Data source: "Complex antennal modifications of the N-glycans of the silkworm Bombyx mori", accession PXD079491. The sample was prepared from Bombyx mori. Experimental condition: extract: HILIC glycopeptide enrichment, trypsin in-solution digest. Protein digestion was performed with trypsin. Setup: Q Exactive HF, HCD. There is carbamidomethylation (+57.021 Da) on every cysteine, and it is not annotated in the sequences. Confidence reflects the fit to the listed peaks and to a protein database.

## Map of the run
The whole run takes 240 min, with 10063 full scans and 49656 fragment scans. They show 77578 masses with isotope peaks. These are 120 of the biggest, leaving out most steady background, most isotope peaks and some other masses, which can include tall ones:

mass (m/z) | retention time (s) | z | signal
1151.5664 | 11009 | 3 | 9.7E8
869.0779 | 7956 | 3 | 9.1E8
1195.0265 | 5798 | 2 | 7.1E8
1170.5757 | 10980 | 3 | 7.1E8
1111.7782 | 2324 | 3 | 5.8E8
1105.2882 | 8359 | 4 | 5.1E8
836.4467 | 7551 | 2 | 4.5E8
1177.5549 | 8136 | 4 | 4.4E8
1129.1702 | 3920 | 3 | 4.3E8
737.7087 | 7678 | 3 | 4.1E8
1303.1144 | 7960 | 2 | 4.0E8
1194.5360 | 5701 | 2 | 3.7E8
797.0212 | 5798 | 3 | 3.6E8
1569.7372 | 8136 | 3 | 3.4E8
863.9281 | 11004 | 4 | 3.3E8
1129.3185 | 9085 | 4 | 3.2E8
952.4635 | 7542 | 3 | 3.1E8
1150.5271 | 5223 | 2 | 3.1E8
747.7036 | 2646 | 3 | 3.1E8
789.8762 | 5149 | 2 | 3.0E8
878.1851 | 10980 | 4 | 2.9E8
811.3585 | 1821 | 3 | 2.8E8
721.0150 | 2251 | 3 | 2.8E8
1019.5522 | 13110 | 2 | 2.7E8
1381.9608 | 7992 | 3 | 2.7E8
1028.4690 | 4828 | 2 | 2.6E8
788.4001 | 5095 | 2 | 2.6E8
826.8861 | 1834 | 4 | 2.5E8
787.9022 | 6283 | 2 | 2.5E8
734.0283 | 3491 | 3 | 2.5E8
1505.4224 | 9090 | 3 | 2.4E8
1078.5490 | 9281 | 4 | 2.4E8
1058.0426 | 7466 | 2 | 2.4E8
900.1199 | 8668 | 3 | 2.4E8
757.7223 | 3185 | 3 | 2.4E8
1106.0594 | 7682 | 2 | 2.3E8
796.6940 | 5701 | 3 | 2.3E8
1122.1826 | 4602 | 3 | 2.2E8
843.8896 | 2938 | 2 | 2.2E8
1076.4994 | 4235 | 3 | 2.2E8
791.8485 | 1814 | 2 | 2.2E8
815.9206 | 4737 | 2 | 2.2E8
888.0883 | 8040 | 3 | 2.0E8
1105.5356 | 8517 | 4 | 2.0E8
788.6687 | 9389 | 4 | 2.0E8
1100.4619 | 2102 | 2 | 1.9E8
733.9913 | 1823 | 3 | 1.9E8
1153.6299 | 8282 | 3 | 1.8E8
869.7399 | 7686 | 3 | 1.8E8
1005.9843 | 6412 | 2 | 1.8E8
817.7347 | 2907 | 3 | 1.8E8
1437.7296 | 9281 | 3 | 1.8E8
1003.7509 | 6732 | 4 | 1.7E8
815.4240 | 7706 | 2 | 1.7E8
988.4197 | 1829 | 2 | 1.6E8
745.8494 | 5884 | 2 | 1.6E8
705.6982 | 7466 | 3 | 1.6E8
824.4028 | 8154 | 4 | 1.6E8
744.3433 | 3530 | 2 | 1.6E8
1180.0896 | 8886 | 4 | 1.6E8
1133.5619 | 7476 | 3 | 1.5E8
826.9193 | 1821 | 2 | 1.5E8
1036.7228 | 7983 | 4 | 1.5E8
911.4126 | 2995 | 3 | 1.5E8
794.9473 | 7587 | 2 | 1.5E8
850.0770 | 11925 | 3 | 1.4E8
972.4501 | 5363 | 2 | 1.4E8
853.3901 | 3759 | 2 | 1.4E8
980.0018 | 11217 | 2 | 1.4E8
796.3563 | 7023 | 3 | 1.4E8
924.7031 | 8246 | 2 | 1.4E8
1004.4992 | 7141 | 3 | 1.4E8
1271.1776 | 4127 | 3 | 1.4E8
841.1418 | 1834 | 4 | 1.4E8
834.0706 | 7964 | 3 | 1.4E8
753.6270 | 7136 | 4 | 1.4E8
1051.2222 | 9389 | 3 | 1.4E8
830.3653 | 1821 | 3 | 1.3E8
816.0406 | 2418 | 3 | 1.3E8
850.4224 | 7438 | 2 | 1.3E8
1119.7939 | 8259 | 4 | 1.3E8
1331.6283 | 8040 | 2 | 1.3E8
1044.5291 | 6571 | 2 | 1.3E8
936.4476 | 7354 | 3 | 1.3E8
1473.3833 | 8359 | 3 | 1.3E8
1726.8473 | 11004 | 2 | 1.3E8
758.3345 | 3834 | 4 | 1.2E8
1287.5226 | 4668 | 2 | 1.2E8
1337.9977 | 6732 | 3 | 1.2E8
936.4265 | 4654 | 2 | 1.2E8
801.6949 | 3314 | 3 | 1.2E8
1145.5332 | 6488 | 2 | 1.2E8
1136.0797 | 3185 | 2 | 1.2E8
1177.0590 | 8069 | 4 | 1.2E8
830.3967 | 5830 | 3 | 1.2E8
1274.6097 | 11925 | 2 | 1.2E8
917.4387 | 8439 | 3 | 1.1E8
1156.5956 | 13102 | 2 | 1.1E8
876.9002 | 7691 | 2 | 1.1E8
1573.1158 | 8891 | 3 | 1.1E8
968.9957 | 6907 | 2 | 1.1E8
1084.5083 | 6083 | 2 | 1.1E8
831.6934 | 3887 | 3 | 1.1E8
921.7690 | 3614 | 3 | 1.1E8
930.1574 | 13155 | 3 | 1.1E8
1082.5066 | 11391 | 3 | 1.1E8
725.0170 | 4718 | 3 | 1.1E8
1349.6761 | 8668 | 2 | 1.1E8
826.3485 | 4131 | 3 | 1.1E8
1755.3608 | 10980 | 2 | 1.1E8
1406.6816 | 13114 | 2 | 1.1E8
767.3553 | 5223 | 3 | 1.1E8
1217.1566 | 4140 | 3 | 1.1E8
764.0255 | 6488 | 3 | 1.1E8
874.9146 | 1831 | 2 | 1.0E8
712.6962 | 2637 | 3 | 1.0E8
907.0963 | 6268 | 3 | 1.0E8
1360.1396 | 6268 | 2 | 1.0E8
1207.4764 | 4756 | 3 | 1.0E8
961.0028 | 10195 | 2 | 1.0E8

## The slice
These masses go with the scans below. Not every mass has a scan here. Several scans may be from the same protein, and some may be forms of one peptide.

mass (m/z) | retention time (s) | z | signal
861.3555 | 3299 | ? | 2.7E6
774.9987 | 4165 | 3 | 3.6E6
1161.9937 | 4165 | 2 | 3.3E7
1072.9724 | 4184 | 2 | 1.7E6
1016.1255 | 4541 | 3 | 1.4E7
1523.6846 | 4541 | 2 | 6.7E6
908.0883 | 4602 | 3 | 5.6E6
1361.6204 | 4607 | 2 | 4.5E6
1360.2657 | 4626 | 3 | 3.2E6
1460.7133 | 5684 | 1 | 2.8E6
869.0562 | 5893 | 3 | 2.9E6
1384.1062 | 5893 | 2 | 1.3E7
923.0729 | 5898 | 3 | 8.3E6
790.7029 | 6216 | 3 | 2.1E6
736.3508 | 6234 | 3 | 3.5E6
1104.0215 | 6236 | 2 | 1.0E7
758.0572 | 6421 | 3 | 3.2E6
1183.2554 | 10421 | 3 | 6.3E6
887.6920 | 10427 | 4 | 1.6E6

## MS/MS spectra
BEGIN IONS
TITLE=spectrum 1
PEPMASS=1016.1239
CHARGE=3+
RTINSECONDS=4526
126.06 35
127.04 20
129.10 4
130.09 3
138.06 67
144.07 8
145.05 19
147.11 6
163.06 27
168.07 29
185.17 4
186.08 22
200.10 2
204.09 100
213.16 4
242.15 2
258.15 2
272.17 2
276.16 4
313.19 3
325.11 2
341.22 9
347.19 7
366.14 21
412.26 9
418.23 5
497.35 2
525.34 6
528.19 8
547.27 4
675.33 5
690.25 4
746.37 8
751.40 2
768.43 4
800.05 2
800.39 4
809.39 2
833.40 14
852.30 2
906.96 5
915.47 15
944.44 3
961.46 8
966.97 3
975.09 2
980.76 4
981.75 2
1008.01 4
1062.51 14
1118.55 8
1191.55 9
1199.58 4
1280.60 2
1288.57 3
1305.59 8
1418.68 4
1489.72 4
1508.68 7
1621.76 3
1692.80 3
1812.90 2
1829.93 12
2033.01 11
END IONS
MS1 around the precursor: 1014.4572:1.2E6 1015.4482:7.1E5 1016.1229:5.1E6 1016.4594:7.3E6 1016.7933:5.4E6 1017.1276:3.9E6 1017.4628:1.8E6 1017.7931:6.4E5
Fragment assignments:
147.11: y1
276.16: y2
347.19: y3
418.23: y4
547.27: y5
675.33: y6
746.37: y7
833.40: y8
961.46: y9
1062.51: y10
1191.55: y11
1305.59: y12
1418.68: y13
1489.72: y14
809.39: y15^2
213.16: b2
341.22: b3
412.26: b4
525.34: b5
768.43: b7
129.10: y1-18
130.09: y1-17
258.15: y2-18
944.44: y9-17
1288.57: y12-17
800.39: y15-18^2
751.40: b7-17
185.17: a2
497.35: a5
138.06: oxonium HexNAc fragment
144.07: oxonium HexNAc fragment
168.07: oxonium HexNAc-2H2O
186.08: oxonium HexNAc-H2O
204.09: oxonium HexNAc
366.14: oxonium HexHexNAc
528.19: oxonium Hex2HexNAc
800.05: Y3^3
915.47: Y0^2
1118.55: Y2^2
1199.58: Y3^2
1280.60: Y4^2
1829.93: Y0
2033.01: Y1
200.10: internal-QA
242.15: internal-LQ
313.19: internal-LQA
Candidate: VLQALN[+1216.4229]ETQSAQEAAEK
Assignment confidence: 90%

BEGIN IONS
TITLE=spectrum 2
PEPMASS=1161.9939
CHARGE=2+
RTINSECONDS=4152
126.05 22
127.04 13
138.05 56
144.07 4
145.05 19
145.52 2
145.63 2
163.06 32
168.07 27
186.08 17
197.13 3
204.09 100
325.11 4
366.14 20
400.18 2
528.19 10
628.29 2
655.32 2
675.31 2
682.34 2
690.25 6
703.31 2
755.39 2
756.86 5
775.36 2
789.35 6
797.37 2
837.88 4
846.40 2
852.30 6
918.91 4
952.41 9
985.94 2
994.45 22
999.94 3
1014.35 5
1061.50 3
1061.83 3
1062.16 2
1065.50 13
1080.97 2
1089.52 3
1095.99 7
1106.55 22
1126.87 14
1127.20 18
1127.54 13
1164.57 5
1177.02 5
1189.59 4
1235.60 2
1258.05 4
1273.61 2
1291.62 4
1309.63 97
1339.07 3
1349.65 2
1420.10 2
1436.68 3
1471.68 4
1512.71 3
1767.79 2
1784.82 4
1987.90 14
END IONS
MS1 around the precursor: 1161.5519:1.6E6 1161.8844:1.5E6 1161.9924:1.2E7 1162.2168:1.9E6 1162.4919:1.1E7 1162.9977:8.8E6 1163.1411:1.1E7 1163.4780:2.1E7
Fragment assignments:
400.18: b4
628.29: b6
775.36: b7
846.40: b8
138.05: oxonium HexNAc fragment
144.07: oxonium HexNAc fragment
168.07: oxonium HexNAc-2H2O
186.08: oxonium HexNAc-H2O
204.09: oxonium HexNAc
366.14: oxonium HexHexNAc
528.19: oxonium Hex2HexNAc
655.32: Y1^2
756.86: Y2^2
837.88: Y3^2
918.91: Y4^2
999.94: Y5^2
1106.55: Y0
1309.63: Y1
1512.71: Y2
Candidate: AEQALDFAN[+1216.4229]K
Assignment confidence: 90%

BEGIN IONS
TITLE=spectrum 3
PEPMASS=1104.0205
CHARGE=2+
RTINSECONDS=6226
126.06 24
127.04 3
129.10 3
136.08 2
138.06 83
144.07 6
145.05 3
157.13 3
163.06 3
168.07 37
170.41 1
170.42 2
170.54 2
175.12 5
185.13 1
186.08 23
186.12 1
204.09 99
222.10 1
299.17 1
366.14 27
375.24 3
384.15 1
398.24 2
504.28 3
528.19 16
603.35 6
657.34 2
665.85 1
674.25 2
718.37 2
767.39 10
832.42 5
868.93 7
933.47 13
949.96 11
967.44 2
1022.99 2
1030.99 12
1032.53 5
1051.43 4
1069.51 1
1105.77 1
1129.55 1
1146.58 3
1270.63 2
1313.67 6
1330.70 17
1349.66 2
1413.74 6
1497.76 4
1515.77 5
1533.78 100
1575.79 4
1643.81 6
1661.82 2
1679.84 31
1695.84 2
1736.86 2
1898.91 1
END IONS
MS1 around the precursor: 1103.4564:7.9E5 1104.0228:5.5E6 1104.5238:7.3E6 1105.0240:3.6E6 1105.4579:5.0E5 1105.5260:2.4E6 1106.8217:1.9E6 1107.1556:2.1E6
Fragment assignments:
175.12: y1
375.24: y3
504.28: y4
603.35: y5
718.37: y6
832.42: y7
933.47: y8
1032.53: y9
1146.58: y10
185.13: b2
299.17: b3
398.24: b4
1129.55: y10-17
157.13: a2
138.06: oxonium HexNAc fragment
144.07: oxonium HexNAc fragment
168.07: oxonium HexNAc-2H2O
186.08: oxonium HexNAc-H2O
204.09: oxonium HexNAc
366.14: oxonium HexHexNAc
528.19: oxonium Hex2HexNAc
665.85: Y0^2
767.39: Y1^2
868.93: Y2^2
949.96: Y3^2
1030.99: Y4^2
1330.70: Y0
1533.78: Y1
1679.84: Y1+Fuc
1736.86: Y2
1898.91: Y3
Candidate: AIN[+876.3223]VTNDVESLR
Assignment confidence: 90%

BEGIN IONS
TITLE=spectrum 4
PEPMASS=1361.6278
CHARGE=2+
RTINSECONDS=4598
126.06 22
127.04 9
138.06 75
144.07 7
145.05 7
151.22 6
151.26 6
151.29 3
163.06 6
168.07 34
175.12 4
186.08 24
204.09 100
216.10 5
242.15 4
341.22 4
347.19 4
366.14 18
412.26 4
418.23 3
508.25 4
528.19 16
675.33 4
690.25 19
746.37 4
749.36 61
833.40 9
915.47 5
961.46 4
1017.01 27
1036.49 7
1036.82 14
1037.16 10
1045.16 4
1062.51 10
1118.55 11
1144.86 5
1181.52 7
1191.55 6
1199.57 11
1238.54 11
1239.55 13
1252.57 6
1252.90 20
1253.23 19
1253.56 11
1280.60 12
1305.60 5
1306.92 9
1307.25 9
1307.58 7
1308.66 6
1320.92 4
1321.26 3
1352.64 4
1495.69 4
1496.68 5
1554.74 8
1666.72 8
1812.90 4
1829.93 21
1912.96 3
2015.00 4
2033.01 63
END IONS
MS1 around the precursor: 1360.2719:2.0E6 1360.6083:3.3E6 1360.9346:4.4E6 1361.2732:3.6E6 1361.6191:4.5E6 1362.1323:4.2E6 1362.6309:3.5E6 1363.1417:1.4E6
Fragment assignments:
347.19: y3
418.23: y4
675.33: y6
746.37: y7
833.40: y8
961.46: y9
1062.51: y10
1191.55: y11
1305.60: y12
341.22: b3
412.26: b4
138.06: oxonium HexNAc fragment
144.07: oxonium HexNAc fragment
168.07: oxonium HexNAc-2H2O
186.08: oxonium HexNAc-H2O
204.09: oxonium HexNAc
366.14: oxonium HexHexNAc
528.19: oxonium Hex2HexNAc
915.47: Y0^2
1017.01: Y1^2
1118.55: Y2^2
1199.57: Y3^2
1280.60: Y4^2
1829.93: Y0
2033.01: Y1
216.10: internal-QS
242.15: internal-LQ
Candidate: VLQALN[+892.3172]ETQSAQEAAEK
Assignment confidence: 90%

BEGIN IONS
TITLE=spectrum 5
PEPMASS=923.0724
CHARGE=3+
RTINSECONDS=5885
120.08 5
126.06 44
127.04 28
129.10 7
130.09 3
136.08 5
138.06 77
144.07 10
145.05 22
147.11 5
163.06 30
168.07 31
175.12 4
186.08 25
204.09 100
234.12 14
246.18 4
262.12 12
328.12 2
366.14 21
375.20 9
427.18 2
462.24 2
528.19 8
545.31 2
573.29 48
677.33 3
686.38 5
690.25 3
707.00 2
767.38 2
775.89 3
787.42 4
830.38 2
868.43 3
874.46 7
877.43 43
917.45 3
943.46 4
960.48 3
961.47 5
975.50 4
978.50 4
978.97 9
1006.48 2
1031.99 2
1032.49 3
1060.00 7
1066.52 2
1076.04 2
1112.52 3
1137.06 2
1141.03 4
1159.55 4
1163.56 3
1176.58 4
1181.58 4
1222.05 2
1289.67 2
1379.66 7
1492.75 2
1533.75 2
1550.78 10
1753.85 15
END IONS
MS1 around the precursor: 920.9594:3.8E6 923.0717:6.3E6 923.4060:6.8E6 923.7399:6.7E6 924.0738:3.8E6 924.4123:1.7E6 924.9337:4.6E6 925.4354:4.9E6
Fragment assignments:
147.11: y1
246.18: y2
573.29: y5
686.38: y6
787.42: y7
874.46: y8
975.50: y9
1176.58: y11
1289.67: y12
262.12: b2
375.20: b3
462.24: b4
677.33: b6
978.50: b9
129.10: y1-18
130.09: y1-17
1159.55: y11-17
960.48: b9-18
961.47: b9-17
234.12: a2
138.06: oxonium HexNAc fragment
144.07: oxonium HexNAc fragment
168.07: oxonium HexNAc-2H2O
186.08: oxonium HexNAc-H2O
204.09: oxonium HexNAc
366.14: oxonium HexHexNAc
528.19: oxonium Hex2HexNAc
707.00: Y3^3
775.89: Y0^2
877.43: Y1^2
978.97: Y2^2
1060.00: Y3^2
1141.03: Y4^2
1222.05: Y5^2
1550.78: Y0
1753.85: Y1
328.12: internal-PDD
427.18: internal-PDDV
120.08: imm. F
Candidate: NFISN[+1216.4229]TSTIPDDVK
Assignment confidence: 90%

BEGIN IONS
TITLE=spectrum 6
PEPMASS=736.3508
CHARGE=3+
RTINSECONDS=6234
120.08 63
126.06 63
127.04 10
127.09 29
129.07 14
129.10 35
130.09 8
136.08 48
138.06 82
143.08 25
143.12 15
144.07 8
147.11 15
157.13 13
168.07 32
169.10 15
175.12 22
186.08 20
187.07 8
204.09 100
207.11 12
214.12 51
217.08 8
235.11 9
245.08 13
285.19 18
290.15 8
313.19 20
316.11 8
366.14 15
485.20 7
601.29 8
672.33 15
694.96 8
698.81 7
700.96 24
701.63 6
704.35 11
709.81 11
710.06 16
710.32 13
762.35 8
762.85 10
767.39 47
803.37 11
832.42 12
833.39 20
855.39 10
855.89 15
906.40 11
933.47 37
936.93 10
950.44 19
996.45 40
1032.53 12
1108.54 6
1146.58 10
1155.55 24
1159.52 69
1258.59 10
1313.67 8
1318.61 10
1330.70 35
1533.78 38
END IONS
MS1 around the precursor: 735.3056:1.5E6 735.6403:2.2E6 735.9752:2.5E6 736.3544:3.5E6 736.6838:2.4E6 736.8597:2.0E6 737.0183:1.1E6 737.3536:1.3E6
Fragment assignments:
175.12: y1
832.42: y7
933.47: y8
1032.53: y9
1146.58: y10
157.13: a2
138.06: oxonium HexNAc fragment
144.07: oxonium HexNAc fragment
168.07: oxonium HexNAc-2H2O
186.08: oxonium HexNAc-H2O
204.09: oxonium HexNAc
366.14: oxonium HexHexNAc
767.39: Y1^2
1330.70: Y0
1533.78: Y1
Candidate: AINVTNDVESLR carrying about 876 Da of N-glycan of unsettled composition
Assignment confidence: 90%

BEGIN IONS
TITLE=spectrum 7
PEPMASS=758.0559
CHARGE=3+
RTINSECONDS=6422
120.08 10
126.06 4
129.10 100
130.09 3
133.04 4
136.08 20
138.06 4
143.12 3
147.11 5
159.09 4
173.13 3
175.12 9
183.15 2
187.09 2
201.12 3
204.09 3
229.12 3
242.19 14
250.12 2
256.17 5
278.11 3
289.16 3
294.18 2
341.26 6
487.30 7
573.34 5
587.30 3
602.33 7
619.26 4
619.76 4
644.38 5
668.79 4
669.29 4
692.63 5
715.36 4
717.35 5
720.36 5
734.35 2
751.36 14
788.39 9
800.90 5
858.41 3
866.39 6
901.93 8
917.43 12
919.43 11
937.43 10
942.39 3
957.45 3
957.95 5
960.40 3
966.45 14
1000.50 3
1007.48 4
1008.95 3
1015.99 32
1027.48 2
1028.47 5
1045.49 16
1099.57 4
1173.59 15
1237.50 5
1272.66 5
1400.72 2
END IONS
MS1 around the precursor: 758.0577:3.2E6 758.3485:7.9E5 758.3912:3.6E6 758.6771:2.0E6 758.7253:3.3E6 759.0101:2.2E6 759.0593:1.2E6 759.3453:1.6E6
Fragment assignments:
175.12: y1
289.16: y2
487.30: y4
602.33: y5
717.35: y6
788.39: y7
917.43: y8
1045.49: y9
1173.59: y10
587.30: y10^2
1272.66: y11
1400.72: y12
800.90: y14^2
858.41: y15^2
901.93: y16^2
966.45: y17^2
1015.99: y18^2
720.36: y19^3
242.19: b2
341.26: b3
1000.50: b9
1099.57: b10
1027.48: y9-18
1028.47: y9-17
957.45: y17-18^2
957.95: y17-17^2
1007.48: y18-17^2
201.12: internal-VE-28
229.12: internal-VE
Candidate: LKVESDAEQVKQEADDVVNR
Assignment confidence: 99%

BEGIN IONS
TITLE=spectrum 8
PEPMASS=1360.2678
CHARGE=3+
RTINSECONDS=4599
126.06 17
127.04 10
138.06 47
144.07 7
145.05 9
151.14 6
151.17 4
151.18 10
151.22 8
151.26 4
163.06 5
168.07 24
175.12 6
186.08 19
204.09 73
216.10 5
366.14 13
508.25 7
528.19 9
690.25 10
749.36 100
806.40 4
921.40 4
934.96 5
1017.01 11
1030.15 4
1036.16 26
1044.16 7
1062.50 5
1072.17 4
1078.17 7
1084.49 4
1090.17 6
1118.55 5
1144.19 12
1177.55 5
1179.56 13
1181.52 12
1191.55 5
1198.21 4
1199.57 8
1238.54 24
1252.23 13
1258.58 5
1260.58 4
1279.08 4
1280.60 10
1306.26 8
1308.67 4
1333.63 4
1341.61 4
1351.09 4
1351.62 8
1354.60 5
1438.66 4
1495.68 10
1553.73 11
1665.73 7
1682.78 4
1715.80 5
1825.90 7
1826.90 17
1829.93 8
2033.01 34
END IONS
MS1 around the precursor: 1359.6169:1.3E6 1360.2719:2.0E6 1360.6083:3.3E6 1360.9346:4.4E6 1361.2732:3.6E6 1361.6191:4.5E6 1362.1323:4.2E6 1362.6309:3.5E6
Fragment assignments: no ion series assigned
Candidate: no reliable match

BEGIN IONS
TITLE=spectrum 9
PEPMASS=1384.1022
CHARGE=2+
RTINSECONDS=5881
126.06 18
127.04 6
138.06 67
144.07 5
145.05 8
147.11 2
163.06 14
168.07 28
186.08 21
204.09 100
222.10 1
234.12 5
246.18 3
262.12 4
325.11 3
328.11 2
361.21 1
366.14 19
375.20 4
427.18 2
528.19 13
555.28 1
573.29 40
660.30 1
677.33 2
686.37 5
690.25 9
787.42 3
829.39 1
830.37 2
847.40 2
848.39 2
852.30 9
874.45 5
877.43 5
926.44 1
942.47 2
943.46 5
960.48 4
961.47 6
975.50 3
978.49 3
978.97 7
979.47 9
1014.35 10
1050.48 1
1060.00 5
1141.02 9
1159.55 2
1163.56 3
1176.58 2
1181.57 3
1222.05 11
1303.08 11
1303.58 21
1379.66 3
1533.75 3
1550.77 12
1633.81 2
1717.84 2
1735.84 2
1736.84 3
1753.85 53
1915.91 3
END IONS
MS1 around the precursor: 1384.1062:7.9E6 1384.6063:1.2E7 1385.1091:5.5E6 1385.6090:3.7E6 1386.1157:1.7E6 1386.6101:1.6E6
Fragment assignments:
147.11: y1
246.18: y2
361.21: y3
573.29: y5
686.37: y6
787.42: y7
874.45: y8
975.50: y9
1176.58: y11
262.12: b2
375.20: b3
677.33: b6
978.49: b9
555.28: y5-18
1159.55: y11-17
660.30: b6-17
847.40: b8-18
848.39: b8-17
960.48: b9-18
961.47: b9-17
234.12: a2
138.06: oxonium HexNAc fragment
144.07: oxonium HexNAc fragment
168.07: oxonium HexNAc-2H2O
186.08: oxonium HexNAc-H2O
204.09: oxonium HexNAc
366.14: oxonium HexHexNAc
528.19: oxonium Hex2HexNAc
877.43: Y1^2
978.97: Y2^2
1060.00: Y3^2
1141.02: Y4^2
1222.05: Y5^2
1550.77: Y0
1753.85: Y1
328.11: internal-PDD
427.18: internal-PDDV
979.47: Y2^2+i
Candidate: NFISN[+1216.4229]TSTIPDDVK
Assignment confidence: 90%

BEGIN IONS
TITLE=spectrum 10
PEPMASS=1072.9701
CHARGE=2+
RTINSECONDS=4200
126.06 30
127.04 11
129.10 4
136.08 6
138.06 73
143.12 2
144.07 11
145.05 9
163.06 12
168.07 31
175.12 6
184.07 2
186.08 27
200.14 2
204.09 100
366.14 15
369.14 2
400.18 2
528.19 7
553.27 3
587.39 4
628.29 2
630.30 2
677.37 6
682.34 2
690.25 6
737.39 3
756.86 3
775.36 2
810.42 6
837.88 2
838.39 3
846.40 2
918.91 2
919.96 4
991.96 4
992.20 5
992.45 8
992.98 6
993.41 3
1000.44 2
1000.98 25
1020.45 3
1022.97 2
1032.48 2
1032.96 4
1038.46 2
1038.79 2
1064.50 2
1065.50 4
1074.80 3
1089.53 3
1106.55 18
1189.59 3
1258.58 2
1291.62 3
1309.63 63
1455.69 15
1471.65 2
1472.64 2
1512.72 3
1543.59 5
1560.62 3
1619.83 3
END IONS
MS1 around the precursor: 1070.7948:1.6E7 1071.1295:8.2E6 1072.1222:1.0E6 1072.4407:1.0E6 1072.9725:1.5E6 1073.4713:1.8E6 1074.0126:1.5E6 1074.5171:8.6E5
Fragment assignments:
400.18: b4
628.29: b6
775.36: b7
846.40: b8
129.10: y1-18
138.06: oxonium HexNAc fragment
144.07: oxonium HexNAc fragment
168.07: oxonium HexNAc-2H2O
186.08: oxonium HexNAc-H2O
204.09: oxonium HexNAc
366.14: oxonium HexHexNAc
528.19: oxonium Hex2HexNAc
756.86: Y2^2
837.88: Y3^2
918.91: Y4^2
1106.55: Y0
1309.63: Y1
1455.69: Y1+Fuc
1512.72: Y2
Candidate: AEQALDFAN[+1038.3751]K
Assignment confidence: 90%

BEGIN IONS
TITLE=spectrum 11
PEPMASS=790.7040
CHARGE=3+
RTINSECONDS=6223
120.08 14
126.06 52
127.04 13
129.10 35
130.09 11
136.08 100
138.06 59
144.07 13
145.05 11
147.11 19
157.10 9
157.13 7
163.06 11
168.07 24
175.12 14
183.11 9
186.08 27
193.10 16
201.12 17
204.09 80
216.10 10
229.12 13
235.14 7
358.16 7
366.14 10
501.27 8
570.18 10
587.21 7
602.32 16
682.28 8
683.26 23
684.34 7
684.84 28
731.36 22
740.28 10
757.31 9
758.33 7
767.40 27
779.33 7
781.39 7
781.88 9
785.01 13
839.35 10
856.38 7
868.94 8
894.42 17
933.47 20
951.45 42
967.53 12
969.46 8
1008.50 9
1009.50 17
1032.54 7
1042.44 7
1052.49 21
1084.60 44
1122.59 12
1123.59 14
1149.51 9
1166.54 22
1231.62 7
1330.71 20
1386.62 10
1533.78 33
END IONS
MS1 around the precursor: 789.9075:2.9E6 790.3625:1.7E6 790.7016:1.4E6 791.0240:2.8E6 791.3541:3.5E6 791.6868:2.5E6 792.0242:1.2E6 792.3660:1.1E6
Fragment assignments:
175.12: y1
933.47: y8
1032.54: y9
157.13: a2
138.06: oxonium HexNAc fragment
144.07: oxonium HexNAc fragment
168.07: oxonium HexNAc-2H2O
186.08: oxonium HexNAc-H2O
204.09: oxonium HexNAc
366.14: oxonium HexHexNAc
767.40: Y1^2
868.94: Y2^2
1330.71: Y0
1533.78: Y1
Candidate: AINVTNDVESLR, glycosylated (about 1038 Da of glycan, composition uncertain), taking the precursor as the M+1 isotope peak
Assignment confidence: 90%

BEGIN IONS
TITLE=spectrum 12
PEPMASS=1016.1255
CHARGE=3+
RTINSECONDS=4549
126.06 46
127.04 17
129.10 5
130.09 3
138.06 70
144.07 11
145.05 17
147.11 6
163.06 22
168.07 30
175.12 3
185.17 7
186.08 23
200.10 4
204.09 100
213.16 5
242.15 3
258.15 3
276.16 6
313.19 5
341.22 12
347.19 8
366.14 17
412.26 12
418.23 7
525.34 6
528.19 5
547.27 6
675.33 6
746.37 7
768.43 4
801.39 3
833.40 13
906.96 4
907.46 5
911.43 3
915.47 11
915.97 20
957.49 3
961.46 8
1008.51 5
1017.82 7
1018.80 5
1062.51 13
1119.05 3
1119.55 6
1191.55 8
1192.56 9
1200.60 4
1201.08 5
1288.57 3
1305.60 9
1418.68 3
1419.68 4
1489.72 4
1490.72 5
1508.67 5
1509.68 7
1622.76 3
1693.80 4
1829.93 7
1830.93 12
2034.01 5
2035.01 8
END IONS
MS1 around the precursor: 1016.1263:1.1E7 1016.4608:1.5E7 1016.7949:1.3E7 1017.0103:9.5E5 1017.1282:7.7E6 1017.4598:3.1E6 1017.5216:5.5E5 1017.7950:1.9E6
Fragment assignments: no ion series assigned
Candidate: no peptide assigned

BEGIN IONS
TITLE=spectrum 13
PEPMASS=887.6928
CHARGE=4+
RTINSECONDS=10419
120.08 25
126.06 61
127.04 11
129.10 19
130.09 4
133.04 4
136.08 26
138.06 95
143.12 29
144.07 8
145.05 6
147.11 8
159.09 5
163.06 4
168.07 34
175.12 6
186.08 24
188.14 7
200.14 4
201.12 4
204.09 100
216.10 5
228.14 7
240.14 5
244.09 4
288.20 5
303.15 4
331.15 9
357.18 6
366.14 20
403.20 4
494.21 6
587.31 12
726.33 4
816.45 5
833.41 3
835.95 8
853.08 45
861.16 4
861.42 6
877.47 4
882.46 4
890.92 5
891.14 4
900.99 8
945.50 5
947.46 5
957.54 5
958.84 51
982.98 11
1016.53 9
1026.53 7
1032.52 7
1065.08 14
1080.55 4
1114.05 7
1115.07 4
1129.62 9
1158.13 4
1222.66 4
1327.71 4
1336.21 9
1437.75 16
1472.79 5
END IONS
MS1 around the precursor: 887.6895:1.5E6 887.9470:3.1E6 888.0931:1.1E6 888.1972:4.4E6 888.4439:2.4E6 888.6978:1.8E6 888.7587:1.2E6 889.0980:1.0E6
Fragment assignments:
147.11: y1
587.31: y5
816.45: y7
945.50: y8
1016.53: y9
1129.62: y10
1472.79: y13
900.99: y16^2
957.54: y17^2
1065.08: y19^2
1158.13: y21^2
1222.66: y22^2
228.14: b2
357.18: b3
129.10: y1-18
130.09: y1-17
200.14: a2
138.06: oxonium HexNAc fragment
144.07: oxonium HexNAc fragment
168.07: oxonium HexNAc-2H2O
186.08: oxonium HexNAc-H2O
204.09: oxonium HexNAc
366.14: oxonium HexHexNAc
891.14: Y0^3
958.84: Y1^3
1026.53: Y2^3
1080.55: Y3^3
1336.21: Y0^2
1437.75: Y1^2
216.10: internal-SQ
244.09: internal-NE
Candidate: IN[+876.3223]ESVSQLTNIETIIAETKPDLDK
Assignment confidence: 90%

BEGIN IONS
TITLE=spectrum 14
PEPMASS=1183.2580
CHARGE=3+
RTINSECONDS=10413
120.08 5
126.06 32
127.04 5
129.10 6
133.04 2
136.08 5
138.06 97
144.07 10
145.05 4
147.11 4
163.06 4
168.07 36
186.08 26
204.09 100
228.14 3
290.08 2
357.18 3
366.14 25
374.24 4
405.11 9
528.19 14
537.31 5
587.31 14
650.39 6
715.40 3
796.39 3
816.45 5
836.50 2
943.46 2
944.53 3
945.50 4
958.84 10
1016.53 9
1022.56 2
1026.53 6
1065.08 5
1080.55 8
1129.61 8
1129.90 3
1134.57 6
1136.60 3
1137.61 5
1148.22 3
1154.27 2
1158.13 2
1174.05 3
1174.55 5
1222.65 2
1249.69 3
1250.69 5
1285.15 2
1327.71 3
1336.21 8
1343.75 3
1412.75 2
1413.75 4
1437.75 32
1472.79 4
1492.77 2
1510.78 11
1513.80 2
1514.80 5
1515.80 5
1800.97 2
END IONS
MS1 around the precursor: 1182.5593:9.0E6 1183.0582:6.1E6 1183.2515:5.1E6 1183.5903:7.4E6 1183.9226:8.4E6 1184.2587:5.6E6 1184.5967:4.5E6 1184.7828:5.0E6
Fragment assignments:
147.11: y1
587.31: y5
715.40: y6
816.45: y7
945.50: y8
1016.53: y9
1129.61: y10
1343.75: y12
1472.79: y13
1800.97: y16
1065.08: y19^2
1158.13: y21^2
1222.65: y22^2
228.14: b2
357.18: b3
129.10: y1-18
138.06: oxonium HexNAc fragment
144.07: oxonium HexNAc fragment
168.07: oxonium HexNAc-2H2O
186.08: oxonium HexNAc-H2O
204.09: oxonium HexNAc
366.14: oxonium HexHexNAc
528.19: oxonium Hex2HexNAc
958.84: Y1^3
1026.53: Y2^3
1080.55: Y3^3
1134.57: Y4^3
1336.21: Y0^2
1437.75: Y1^2
1510.78: Y1+Fuc^2
Candidate: INESVSQLTNIETIIAETKPDLDK, glycosylated (about 876 Da of glycan, composition uncertain)
Assignment confidence: 90%

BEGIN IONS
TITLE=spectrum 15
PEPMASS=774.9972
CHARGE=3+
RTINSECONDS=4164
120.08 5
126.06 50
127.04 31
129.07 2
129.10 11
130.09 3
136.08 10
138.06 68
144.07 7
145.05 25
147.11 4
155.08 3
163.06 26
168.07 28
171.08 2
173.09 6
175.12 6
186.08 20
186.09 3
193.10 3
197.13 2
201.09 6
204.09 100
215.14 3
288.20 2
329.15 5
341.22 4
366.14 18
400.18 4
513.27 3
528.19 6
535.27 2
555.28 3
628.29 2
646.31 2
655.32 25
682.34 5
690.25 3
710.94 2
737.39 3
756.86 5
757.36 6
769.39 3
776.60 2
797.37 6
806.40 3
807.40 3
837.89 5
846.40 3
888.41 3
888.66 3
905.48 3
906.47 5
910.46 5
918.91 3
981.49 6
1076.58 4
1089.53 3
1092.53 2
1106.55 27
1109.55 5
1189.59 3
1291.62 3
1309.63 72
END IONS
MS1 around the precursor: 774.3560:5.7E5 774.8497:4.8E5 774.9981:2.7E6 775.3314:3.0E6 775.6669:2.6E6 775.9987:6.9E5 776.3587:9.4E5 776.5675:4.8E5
Fragment assignments:
147.11: y1
906.47: y8
201.09: b2
329.15: b3
400.18: b4
513.27: b5
628.29: b6
846.40: b8
129.10: y1-18
130.09: y1-17
173.09: a2
138.06: oxonium HexNAc fragment
144.07: oxonium HexNAc fragment
168.07: oxonium HexNAc-2H2O
186.08: oxonium HexNAc-H2O
204.09: oxonium HexNAc
366.14: oxonium HexHexNAc
528.19: oxonium Hex2HexNAc
655.32: Y1^2
756.86: Y2^2
837.89: Y3^2
918.91: Y4^2
1106.55: Y0
1309.63: Y1
186.09: internal-AN
120.08: imm. F
757.36: Y2^2+i
Candidate: AEQALDFAN[+1216.4229]K
Assignment confidence: 90%

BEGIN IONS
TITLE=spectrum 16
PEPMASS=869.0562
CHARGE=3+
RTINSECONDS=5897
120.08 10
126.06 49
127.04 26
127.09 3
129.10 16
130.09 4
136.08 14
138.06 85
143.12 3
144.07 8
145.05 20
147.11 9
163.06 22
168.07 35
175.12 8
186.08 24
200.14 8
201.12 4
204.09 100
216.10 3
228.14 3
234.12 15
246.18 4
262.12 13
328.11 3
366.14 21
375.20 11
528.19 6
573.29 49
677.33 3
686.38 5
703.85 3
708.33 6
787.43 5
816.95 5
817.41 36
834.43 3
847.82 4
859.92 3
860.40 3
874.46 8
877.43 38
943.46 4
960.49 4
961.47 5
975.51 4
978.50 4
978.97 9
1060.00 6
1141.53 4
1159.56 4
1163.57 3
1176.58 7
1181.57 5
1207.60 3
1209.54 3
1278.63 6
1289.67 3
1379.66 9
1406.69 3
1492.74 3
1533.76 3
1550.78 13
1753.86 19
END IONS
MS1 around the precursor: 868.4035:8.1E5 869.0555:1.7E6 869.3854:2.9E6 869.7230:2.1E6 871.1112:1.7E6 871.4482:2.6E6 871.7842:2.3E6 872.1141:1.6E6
Fragment assignments:
147.11: y1
246.18: y2
573.29: y5
686.38: y6
787.43: y7
874.46: y8
975.51: y9
1176.58: y11
1289.67: y12
262.12: b2
375.20: b3
677.33: b6
978.50: b9
129.10: y1-18
130.09: y1-17
1159.56: y11-17
960.49: b9-18
961.47: b9-17
234.12: a2
138.06: oxonium HexNAc fragment
144.07: oxonium HexNAc fragment
168.07: oxonium HexNAc-2H2O
186.08: oxonium HexNAc-H2O
204.09: oxonium HexNAc
366.14: oxonium HexHexNAc
528.19: oxonium Hex2HexNAc
877.43: Y1^2
978.97: Y2^2
1060.00: Y3^2
1550.78: Y0
1753.86: Y1
201.12: internal-IS
216.10: internal-NT
328.11: internal-PDD
120.08: imm. F
Candidate: NFISN[+1054.3700]TSTIPDDVK
Assignment confidence: 90%

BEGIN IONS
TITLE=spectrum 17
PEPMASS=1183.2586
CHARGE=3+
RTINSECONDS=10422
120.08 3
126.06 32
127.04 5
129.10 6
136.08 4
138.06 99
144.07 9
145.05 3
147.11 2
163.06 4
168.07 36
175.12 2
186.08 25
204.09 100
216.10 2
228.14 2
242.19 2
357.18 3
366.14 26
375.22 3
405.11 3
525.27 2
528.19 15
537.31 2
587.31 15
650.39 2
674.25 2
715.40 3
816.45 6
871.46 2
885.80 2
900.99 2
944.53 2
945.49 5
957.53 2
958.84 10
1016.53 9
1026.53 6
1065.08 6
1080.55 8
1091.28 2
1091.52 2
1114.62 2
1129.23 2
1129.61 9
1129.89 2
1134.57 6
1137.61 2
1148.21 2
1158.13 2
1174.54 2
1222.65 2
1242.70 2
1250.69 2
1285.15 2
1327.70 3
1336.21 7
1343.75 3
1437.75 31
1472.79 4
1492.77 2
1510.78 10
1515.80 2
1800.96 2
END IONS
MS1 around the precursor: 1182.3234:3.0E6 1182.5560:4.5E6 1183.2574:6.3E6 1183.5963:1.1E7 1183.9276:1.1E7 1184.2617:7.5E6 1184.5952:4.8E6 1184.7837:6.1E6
Fragment assignments:
147.11: y1
375.22: y3
587.31: y5
715.40: y6
816.45: y7
945.49: y8
1016.53: y9
1129.61: y10
1242.70: y11
1343.75: y12
1472.79: y13
1800.96: y16
900.99: y16^2
957.53: y17^2
1065.08: y19^2
1114.62: y20^2
1158.13: y21^2
1222.65: y22^2
228.14: b2
357.18: b3
871.46: b8
129.10: y1-18
525.27: b5-18
138.06: oxonium HexNAc fragment
144.07: oxonium HexNAc fragment
168.07: oxonium HexNAc-2H2O
186.08: oxonium HexNAc-H2O
204.09: oxonium HexNAc
366.14: oxonium HexHexNAc
528.19: oxonium Hex2HexNAc
958.84: Y1^3
1026.53: Y2^3
1080.55: Y3^3
1134.57: Y4^3
1336.21: Y0^2
1437.75: Y1^2
1510.78: Y1+Fuc^2
216.10: internal-SQ
Candidate: INESVSQLTNIETIIAETKPDLDK carrying about 876 Da of N-glycan of unsettled composition
Assignment confidence: 90%

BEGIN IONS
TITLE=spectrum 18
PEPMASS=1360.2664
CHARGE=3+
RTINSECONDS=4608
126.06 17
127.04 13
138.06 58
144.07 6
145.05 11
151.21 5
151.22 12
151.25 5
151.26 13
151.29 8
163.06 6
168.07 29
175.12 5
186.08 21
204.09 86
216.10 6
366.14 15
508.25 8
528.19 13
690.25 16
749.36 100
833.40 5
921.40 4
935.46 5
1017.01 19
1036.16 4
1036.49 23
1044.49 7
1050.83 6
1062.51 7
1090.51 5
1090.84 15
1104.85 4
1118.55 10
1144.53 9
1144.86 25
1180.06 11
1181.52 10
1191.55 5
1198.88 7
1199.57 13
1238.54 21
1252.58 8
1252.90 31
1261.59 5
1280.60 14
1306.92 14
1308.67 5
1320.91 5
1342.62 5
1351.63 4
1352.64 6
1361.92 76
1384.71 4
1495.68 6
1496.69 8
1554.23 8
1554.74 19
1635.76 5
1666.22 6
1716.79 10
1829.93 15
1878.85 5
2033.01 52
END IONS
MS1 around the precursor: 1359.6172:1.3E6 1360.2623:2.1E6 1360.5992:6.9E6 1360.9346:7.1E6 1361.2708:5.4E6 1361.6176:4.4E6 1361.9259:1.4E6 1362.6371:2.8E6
Fragment assignments: no ion series assigned
Candidate: not identified

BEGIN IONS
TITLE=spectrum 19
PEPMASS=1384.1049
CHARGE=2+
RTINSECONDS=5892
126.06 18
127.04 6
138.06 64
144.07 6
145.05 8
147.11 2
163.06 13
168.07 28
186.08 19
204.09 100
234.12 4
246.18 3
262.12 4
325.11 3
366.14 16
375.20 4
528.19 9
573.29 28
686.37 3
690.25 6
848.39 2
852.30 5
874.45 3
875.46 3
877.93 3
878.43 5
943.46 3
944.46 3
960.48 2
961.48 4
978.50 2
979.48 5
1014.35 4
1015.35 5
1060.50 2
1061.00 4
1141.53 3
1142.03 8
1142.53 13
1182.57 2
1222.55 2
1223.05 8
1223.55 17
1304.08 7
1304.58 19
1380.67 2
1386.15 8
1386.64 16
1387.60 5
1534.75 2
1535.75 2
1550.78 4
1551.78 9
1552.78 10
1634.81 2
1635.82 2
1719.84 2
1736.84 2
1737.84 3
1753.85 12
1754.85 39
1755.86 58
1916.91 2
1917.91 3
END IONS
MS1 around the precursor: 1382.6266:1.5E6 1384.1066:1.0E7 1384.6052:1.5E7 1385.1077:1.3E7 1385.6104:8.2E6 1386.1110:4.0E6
Fragment assignments:
147.11: y1
246.18: y2
573.29: y5
686.37: y6
874.45: y8
262.12: b2
375.20: b3
978.50: b9
960.48: b9-18
234.12: a2
138.06: oxonium HexNAc fragment
144.07: oxonium HexNAc fragment
168.07: oxonium HexNAc-2H2O
186.08: oxonium HexNAc-H2O
204.09: oxonium HexNAc
366.14: oxonium HexHexNAc
528.19: oxonium Hex2HexNAc
1550.78: Y0
1753.85: Y1
875.46: y8+i
Candidate: NFISN[+1216.4229]TSTIPDDVK
Assignment confidence: 90%

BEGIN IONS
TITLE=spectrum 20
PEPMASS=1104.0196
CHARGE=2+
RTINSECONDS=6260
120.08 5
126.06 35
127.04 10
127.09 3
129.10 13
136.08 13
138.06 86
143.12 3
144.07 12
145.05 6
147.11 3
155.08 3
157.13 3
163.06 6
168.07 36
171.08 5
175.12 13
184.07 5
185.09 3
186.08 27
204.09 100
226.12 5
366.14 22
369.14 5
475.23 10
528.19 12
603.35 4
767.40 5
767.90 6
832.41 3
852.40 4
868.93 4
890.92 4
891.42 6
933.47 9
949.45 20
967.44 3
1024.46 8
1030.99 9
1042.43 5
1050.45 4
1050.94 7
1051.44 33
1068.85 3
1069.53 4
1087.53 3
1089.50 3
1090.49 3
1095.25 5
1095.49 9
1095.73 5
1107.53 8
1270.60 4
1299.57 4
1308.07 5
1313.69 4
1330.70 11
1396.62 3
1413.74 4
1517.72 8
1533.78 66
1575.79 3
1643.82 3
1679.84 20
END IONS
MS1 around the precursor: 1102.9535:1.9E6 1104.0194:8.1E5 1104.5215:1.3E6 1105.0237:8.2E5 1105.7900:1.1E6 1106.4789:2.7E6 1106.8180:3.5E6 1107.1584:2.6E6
Fragment assignments:
175.12: y1
603.35: y5
832.41: y7
933.47: y8
157.13: a2
138.06: oxonium HexNAc fragment
144.07: oxonium HexNAc fragment
168.07: oxonium HexNAc-2H2O
186.08: oxonium HexNAc-H2O
204.09: oxonium HexNAc
366.14: oxonium HexHexNAc
528.19: oxonium Hex2HexNAc
767.40: Y1^2
868.93: Y2^2
1030.99: Y4^2
1330.70: Y0
1533.78: Y1
1679.84: Y1+Fuc
767.90: Y1^2+i
Candidate: AIN[+876.3223]VTNDVESLR
Assignment confidence: 90%

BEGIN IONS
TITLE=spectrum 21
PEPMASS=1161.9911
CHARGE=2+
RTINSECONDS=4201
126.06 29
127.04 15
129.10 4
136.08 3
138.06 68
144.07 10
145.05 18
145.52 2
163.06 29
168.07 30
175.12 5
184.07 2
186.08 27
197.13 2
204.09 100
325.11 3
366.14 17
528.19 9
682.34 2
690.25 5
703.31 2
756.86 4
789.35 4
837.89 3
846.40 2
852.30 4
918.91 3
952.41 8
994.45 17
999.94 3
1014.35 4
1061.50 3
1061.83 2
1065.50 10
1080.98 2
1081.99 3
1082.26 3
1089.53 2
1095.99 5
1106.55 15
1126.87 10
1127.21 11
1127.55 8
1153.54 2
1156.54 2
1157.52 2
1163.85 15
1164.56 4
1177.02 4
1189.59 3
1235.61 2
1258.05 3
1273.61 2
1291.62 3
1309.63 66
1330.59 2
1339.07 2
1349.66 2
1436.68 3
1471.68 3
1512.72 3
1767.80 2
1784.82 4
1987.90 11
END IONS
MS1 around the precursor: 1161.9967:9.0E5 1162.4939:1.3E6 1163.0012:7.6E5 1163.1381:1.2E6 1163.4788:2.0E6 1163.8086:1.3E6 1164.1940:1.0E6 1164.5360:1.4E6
Fragment assignments: no ion series assigned
Candidate: unassigned

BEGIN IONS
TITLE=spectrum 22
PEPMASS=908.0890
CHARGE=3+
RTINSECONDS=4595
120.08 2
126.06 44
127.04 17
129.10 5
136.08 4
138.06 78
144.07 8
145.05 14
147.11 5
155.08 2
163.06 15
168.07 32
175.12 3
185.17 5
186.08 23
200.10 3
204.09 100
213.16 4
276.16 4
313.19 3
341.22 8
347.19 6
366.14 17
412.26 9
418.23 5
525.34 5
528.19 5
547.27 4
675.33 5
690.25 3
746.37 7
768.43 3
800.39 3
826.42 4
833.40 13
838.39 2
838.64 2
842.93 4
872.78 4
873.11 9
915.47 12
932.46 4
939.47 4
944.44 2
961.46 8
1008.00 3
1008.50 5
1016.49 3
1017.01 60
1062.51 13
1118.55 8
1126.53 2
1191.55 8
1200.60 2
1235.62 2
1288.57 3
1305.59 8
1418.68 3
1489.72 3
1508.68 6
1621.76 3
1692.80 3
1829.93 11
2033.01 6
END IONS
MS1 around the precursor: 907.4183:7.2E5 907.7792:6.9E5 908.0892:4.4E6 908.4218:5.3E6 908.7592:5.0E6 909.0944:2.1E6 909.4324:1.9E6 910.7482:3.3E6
Fragment assignments:
147.11: y1
276.16: y2
347.19: y3
418.23: y4
547.27: y5
675.33: y6
746.37: y7
833.40: y8
961.46: y9
1062.51: y10
1191.55: y11
1305.59: y12
1418.68: y13
1489.72: y14
213.16: b2
341.22: b3
412.26: b4
525.34: b5
768.43: b7
129.10: y1-18
944.44: y9-17
1288.57: y12-17
800.39: y15-18^2
185.17: a2
138.06: oxonium HexNAc fragment
144.07: oxonium HexNAc fragment
168.07: oxonium HexNAc-2H2O
186.08: oxonium HexNAc-H2O
204.09: oxonium HexNAc
366.14: oxonium HexHexNAc
528.19: oxonium Hex2HexNAc
915.47: Y0^2
1017.01: Y1^2
1118.55: Y2^2
1829.93: Y0
2033.01: Y1
200.10: internal-QA
313.19: internal-LQA
Candidate: VLQALN[+892.3172]ETQSAQEAAEK
Assignment confidence: 90%

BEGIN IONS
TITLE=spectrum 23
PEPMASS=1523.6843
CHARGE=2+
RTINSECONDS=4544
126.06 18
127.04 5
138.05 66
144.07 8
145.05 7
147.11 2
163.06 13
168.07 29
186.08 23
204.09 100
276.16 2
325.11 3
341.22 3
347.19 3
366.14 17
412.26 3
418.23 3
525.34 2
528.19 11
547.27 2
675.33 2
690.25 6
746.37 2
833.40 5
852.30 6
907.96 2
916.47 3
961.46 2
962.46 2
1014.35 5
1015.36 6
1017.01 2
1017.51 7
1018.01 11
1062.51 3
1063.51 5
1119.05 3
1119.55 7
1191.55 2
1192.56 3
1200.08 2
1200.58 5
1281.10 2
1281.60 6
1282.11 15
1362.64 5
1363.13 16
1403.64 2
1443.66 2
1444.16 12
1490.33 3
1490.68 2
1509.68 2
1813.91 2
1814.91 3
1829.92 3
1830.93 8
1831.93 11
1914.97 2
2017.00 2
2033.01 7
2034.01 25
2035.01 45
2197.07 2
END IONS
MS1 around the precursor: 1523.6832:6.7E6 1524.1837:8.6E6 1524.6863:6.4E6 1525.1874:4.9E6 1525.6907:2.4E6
Fragment assignments:
147.11: y1
276.16: y2
347.19: y3
418.23: y4
547.27: y5
675.33: y6
746.37: y7
833.40: y8
961.46: y9
1062.51: y10
1191.55: y11
341.22: b3
412.26: b4
525.34: b5
138.05: oxonium HexNAc fragment
144.07: oxonium HexNAc fragment
168.07: oxonium HexNAc-2H2O
186.08: oxonium HexNAc-H2O
204.09: oxonium HexNAc
366.14: oxonium HexHexNAc
528.19: oxonium Hex2HexNAc
1017.01: Y1^2
1829.92: Y0
2033.01: Y1
962.46: y9+i
1192.56: y11+i
Candidate: VLQALN[+1216.4229]ETQSAQEAAEK
Assignment confidence: 90%

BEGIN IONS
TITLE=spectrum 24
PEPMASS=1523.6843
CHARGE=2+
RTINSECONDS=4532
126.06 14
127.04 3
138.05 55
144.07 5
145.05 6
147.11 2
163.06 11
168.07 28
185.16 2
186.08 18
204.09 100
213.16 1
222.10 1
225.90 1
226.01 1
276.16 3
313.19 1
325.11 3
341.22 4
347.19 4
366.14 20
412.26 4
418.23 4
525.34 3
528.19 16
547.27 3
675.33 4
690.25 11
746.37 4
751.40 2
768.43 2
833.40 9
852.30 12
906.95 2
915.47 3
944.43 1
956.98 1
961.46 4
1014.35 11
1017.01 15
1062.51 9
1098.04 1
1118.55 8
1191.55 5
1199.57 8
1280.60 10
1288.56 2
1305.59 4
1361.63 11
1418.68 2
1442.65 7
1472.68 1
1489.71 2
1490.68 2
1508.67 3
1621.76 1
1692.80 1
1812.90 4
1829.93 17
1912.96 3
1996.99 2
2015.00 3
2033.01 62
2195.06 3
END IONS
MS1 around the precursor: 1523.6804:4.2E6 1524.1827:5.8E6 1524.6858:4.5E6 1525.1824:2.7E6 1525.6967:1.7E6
Fragment assignments:
147.11: y1
276.16: y2
347.19: y3
418.23: y4
547.27: y5
675.33: y6
746.37: y7
833.40: y8
961.46: y9
1062.51: y10
1191.55: y11
1305.59: y12
1418.68: y13
1489.71: y14
213.16: b2
341.22: b3
412.26: b4
525.34: b5
768.43: b7
944.43: y9-17
1288.56: y12-17
1472.68: y14-17
751.40: b7-17
185.16: a2
138.05: oxonium HexNAc fragment
144.07: oxonium HexNAc fragment
168.07: oxonium HexNAc-2H2O
186.08: oxonium HexNAc-H2O
204.09: oxonium HexNAc
366.14: oxonium HexHexNAc
528.19: oxonium Hex2HexNAc
915.47: Y0^2
1017.01: Y1^2
1118.55: Y2^2
1199.57: Y3^2
1280.60: Y4^2
1361.63: Y5^2
1829.93: Y0
2033.01: Y1
313.19: internal-LQA
Candidate: VLQALN[+1216.4229]ETQSAQEAAEK
Assignment confidence: 90%

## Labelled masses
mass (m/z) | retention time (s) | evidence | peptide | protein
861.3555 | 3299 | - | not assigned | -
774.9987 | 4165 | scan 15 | AEQALDFAN[+1216.4229]K | Laminin subunit beta-2 (A0A8R1WKK3)
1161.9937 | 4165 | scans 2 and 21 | AEQALDFAN[+1216.4229]K | Laminin subunit beta-2 (A0A8R1WKK3)
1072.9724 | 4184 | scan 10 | AEQALDFAN[+1038.3751]K | Laminin subunit beta-2 (A0A8R1WKK3)
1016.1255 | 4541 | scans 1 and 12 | VLQALN[+1216.4229]ETQSAQEAAEK | Laminin subunit beta-2 (A0A8R1WKK3)
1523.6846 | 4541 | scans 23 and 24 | VLQALN[+1216.4229]ETQSAQEAAEK | Laminin subunit beta-2 (A0A8R1WKK3)
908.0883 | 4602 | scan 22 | VLQALN[+892.3172]ETQSAQEAAEK | Laminin subunit beta-2 (A0A8R1WKK3)
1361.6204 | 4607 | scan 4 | VLQALN[+892.3172]ETQSAQEAAEK | Laminin subunit beta-2 (A0A8R1WKK3)
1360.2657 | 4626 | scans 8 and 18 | not assigned | -
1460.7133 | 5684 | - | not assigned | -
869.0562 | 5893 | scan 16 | NFISN[+1054.3700]TSTIPDDVK | Laminin subunit beta-2 (A0A8R1WKK3)
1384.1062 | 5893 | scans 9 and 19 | NFISN[+1216.4229]TSTIPDDVK | Laminin subunit beta-2 (A0A8R1WKK3)
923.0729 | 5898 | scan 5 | NFISN[+1216.4229]TSTIPDDVK | Laminin subunit beta-2 (A0A8R1WKK3)
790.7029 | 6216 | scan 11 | AINVTNDVESLR, glycosylated (about 1038 Da of glycan, composition uncertain), taking the precursor as the M+1 isotope peak | Laminin subunit beta-2 (A0A8R1WKK3)
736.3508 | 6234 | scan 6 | AINVTNDVESLR carrying about 876 Da of N-glycan of unsettled composition | Laminin subunit beta-2 (A0A8R1WKK3)
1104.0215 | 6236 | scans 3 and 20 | AIN[+876.3223]VTNDVESLR | Laminin subunit beta-2 (A0A8R1WKK3)
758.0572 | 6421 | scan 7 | LKVESDAEQVKQEADDVVNR | Laminin subunit beta-2 (A0A8R1WKK3)
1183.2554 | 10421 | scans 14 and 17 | INESVSQLTNIETIIAETKPDLDK, glycosylated (about 876 Da of glycan, composition uncertain) | Laminin subunit beta-2 (A0A8R1WKK3)
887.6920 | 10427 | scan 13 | IN[+876.3223]ESVSQLTNIETIIAETKPDLDK | Laminin subunit beta-2 (A0A8R1WKK3)

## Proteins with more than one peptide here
- Scans 1, 2, 3, 4, 5, 6, 7, 9, 10, 11, 13, 14, 15, 16, 17, 19, 20, 22, 23 and 24: 6 peptides of Laminin subunit beta-2 (A0A8R1WKK3). These scans cover residues 1430-1439, 1502-1515, 1540-1563, 1588-1604, 1634-1645 and 1656-1675 of its 1779 residues.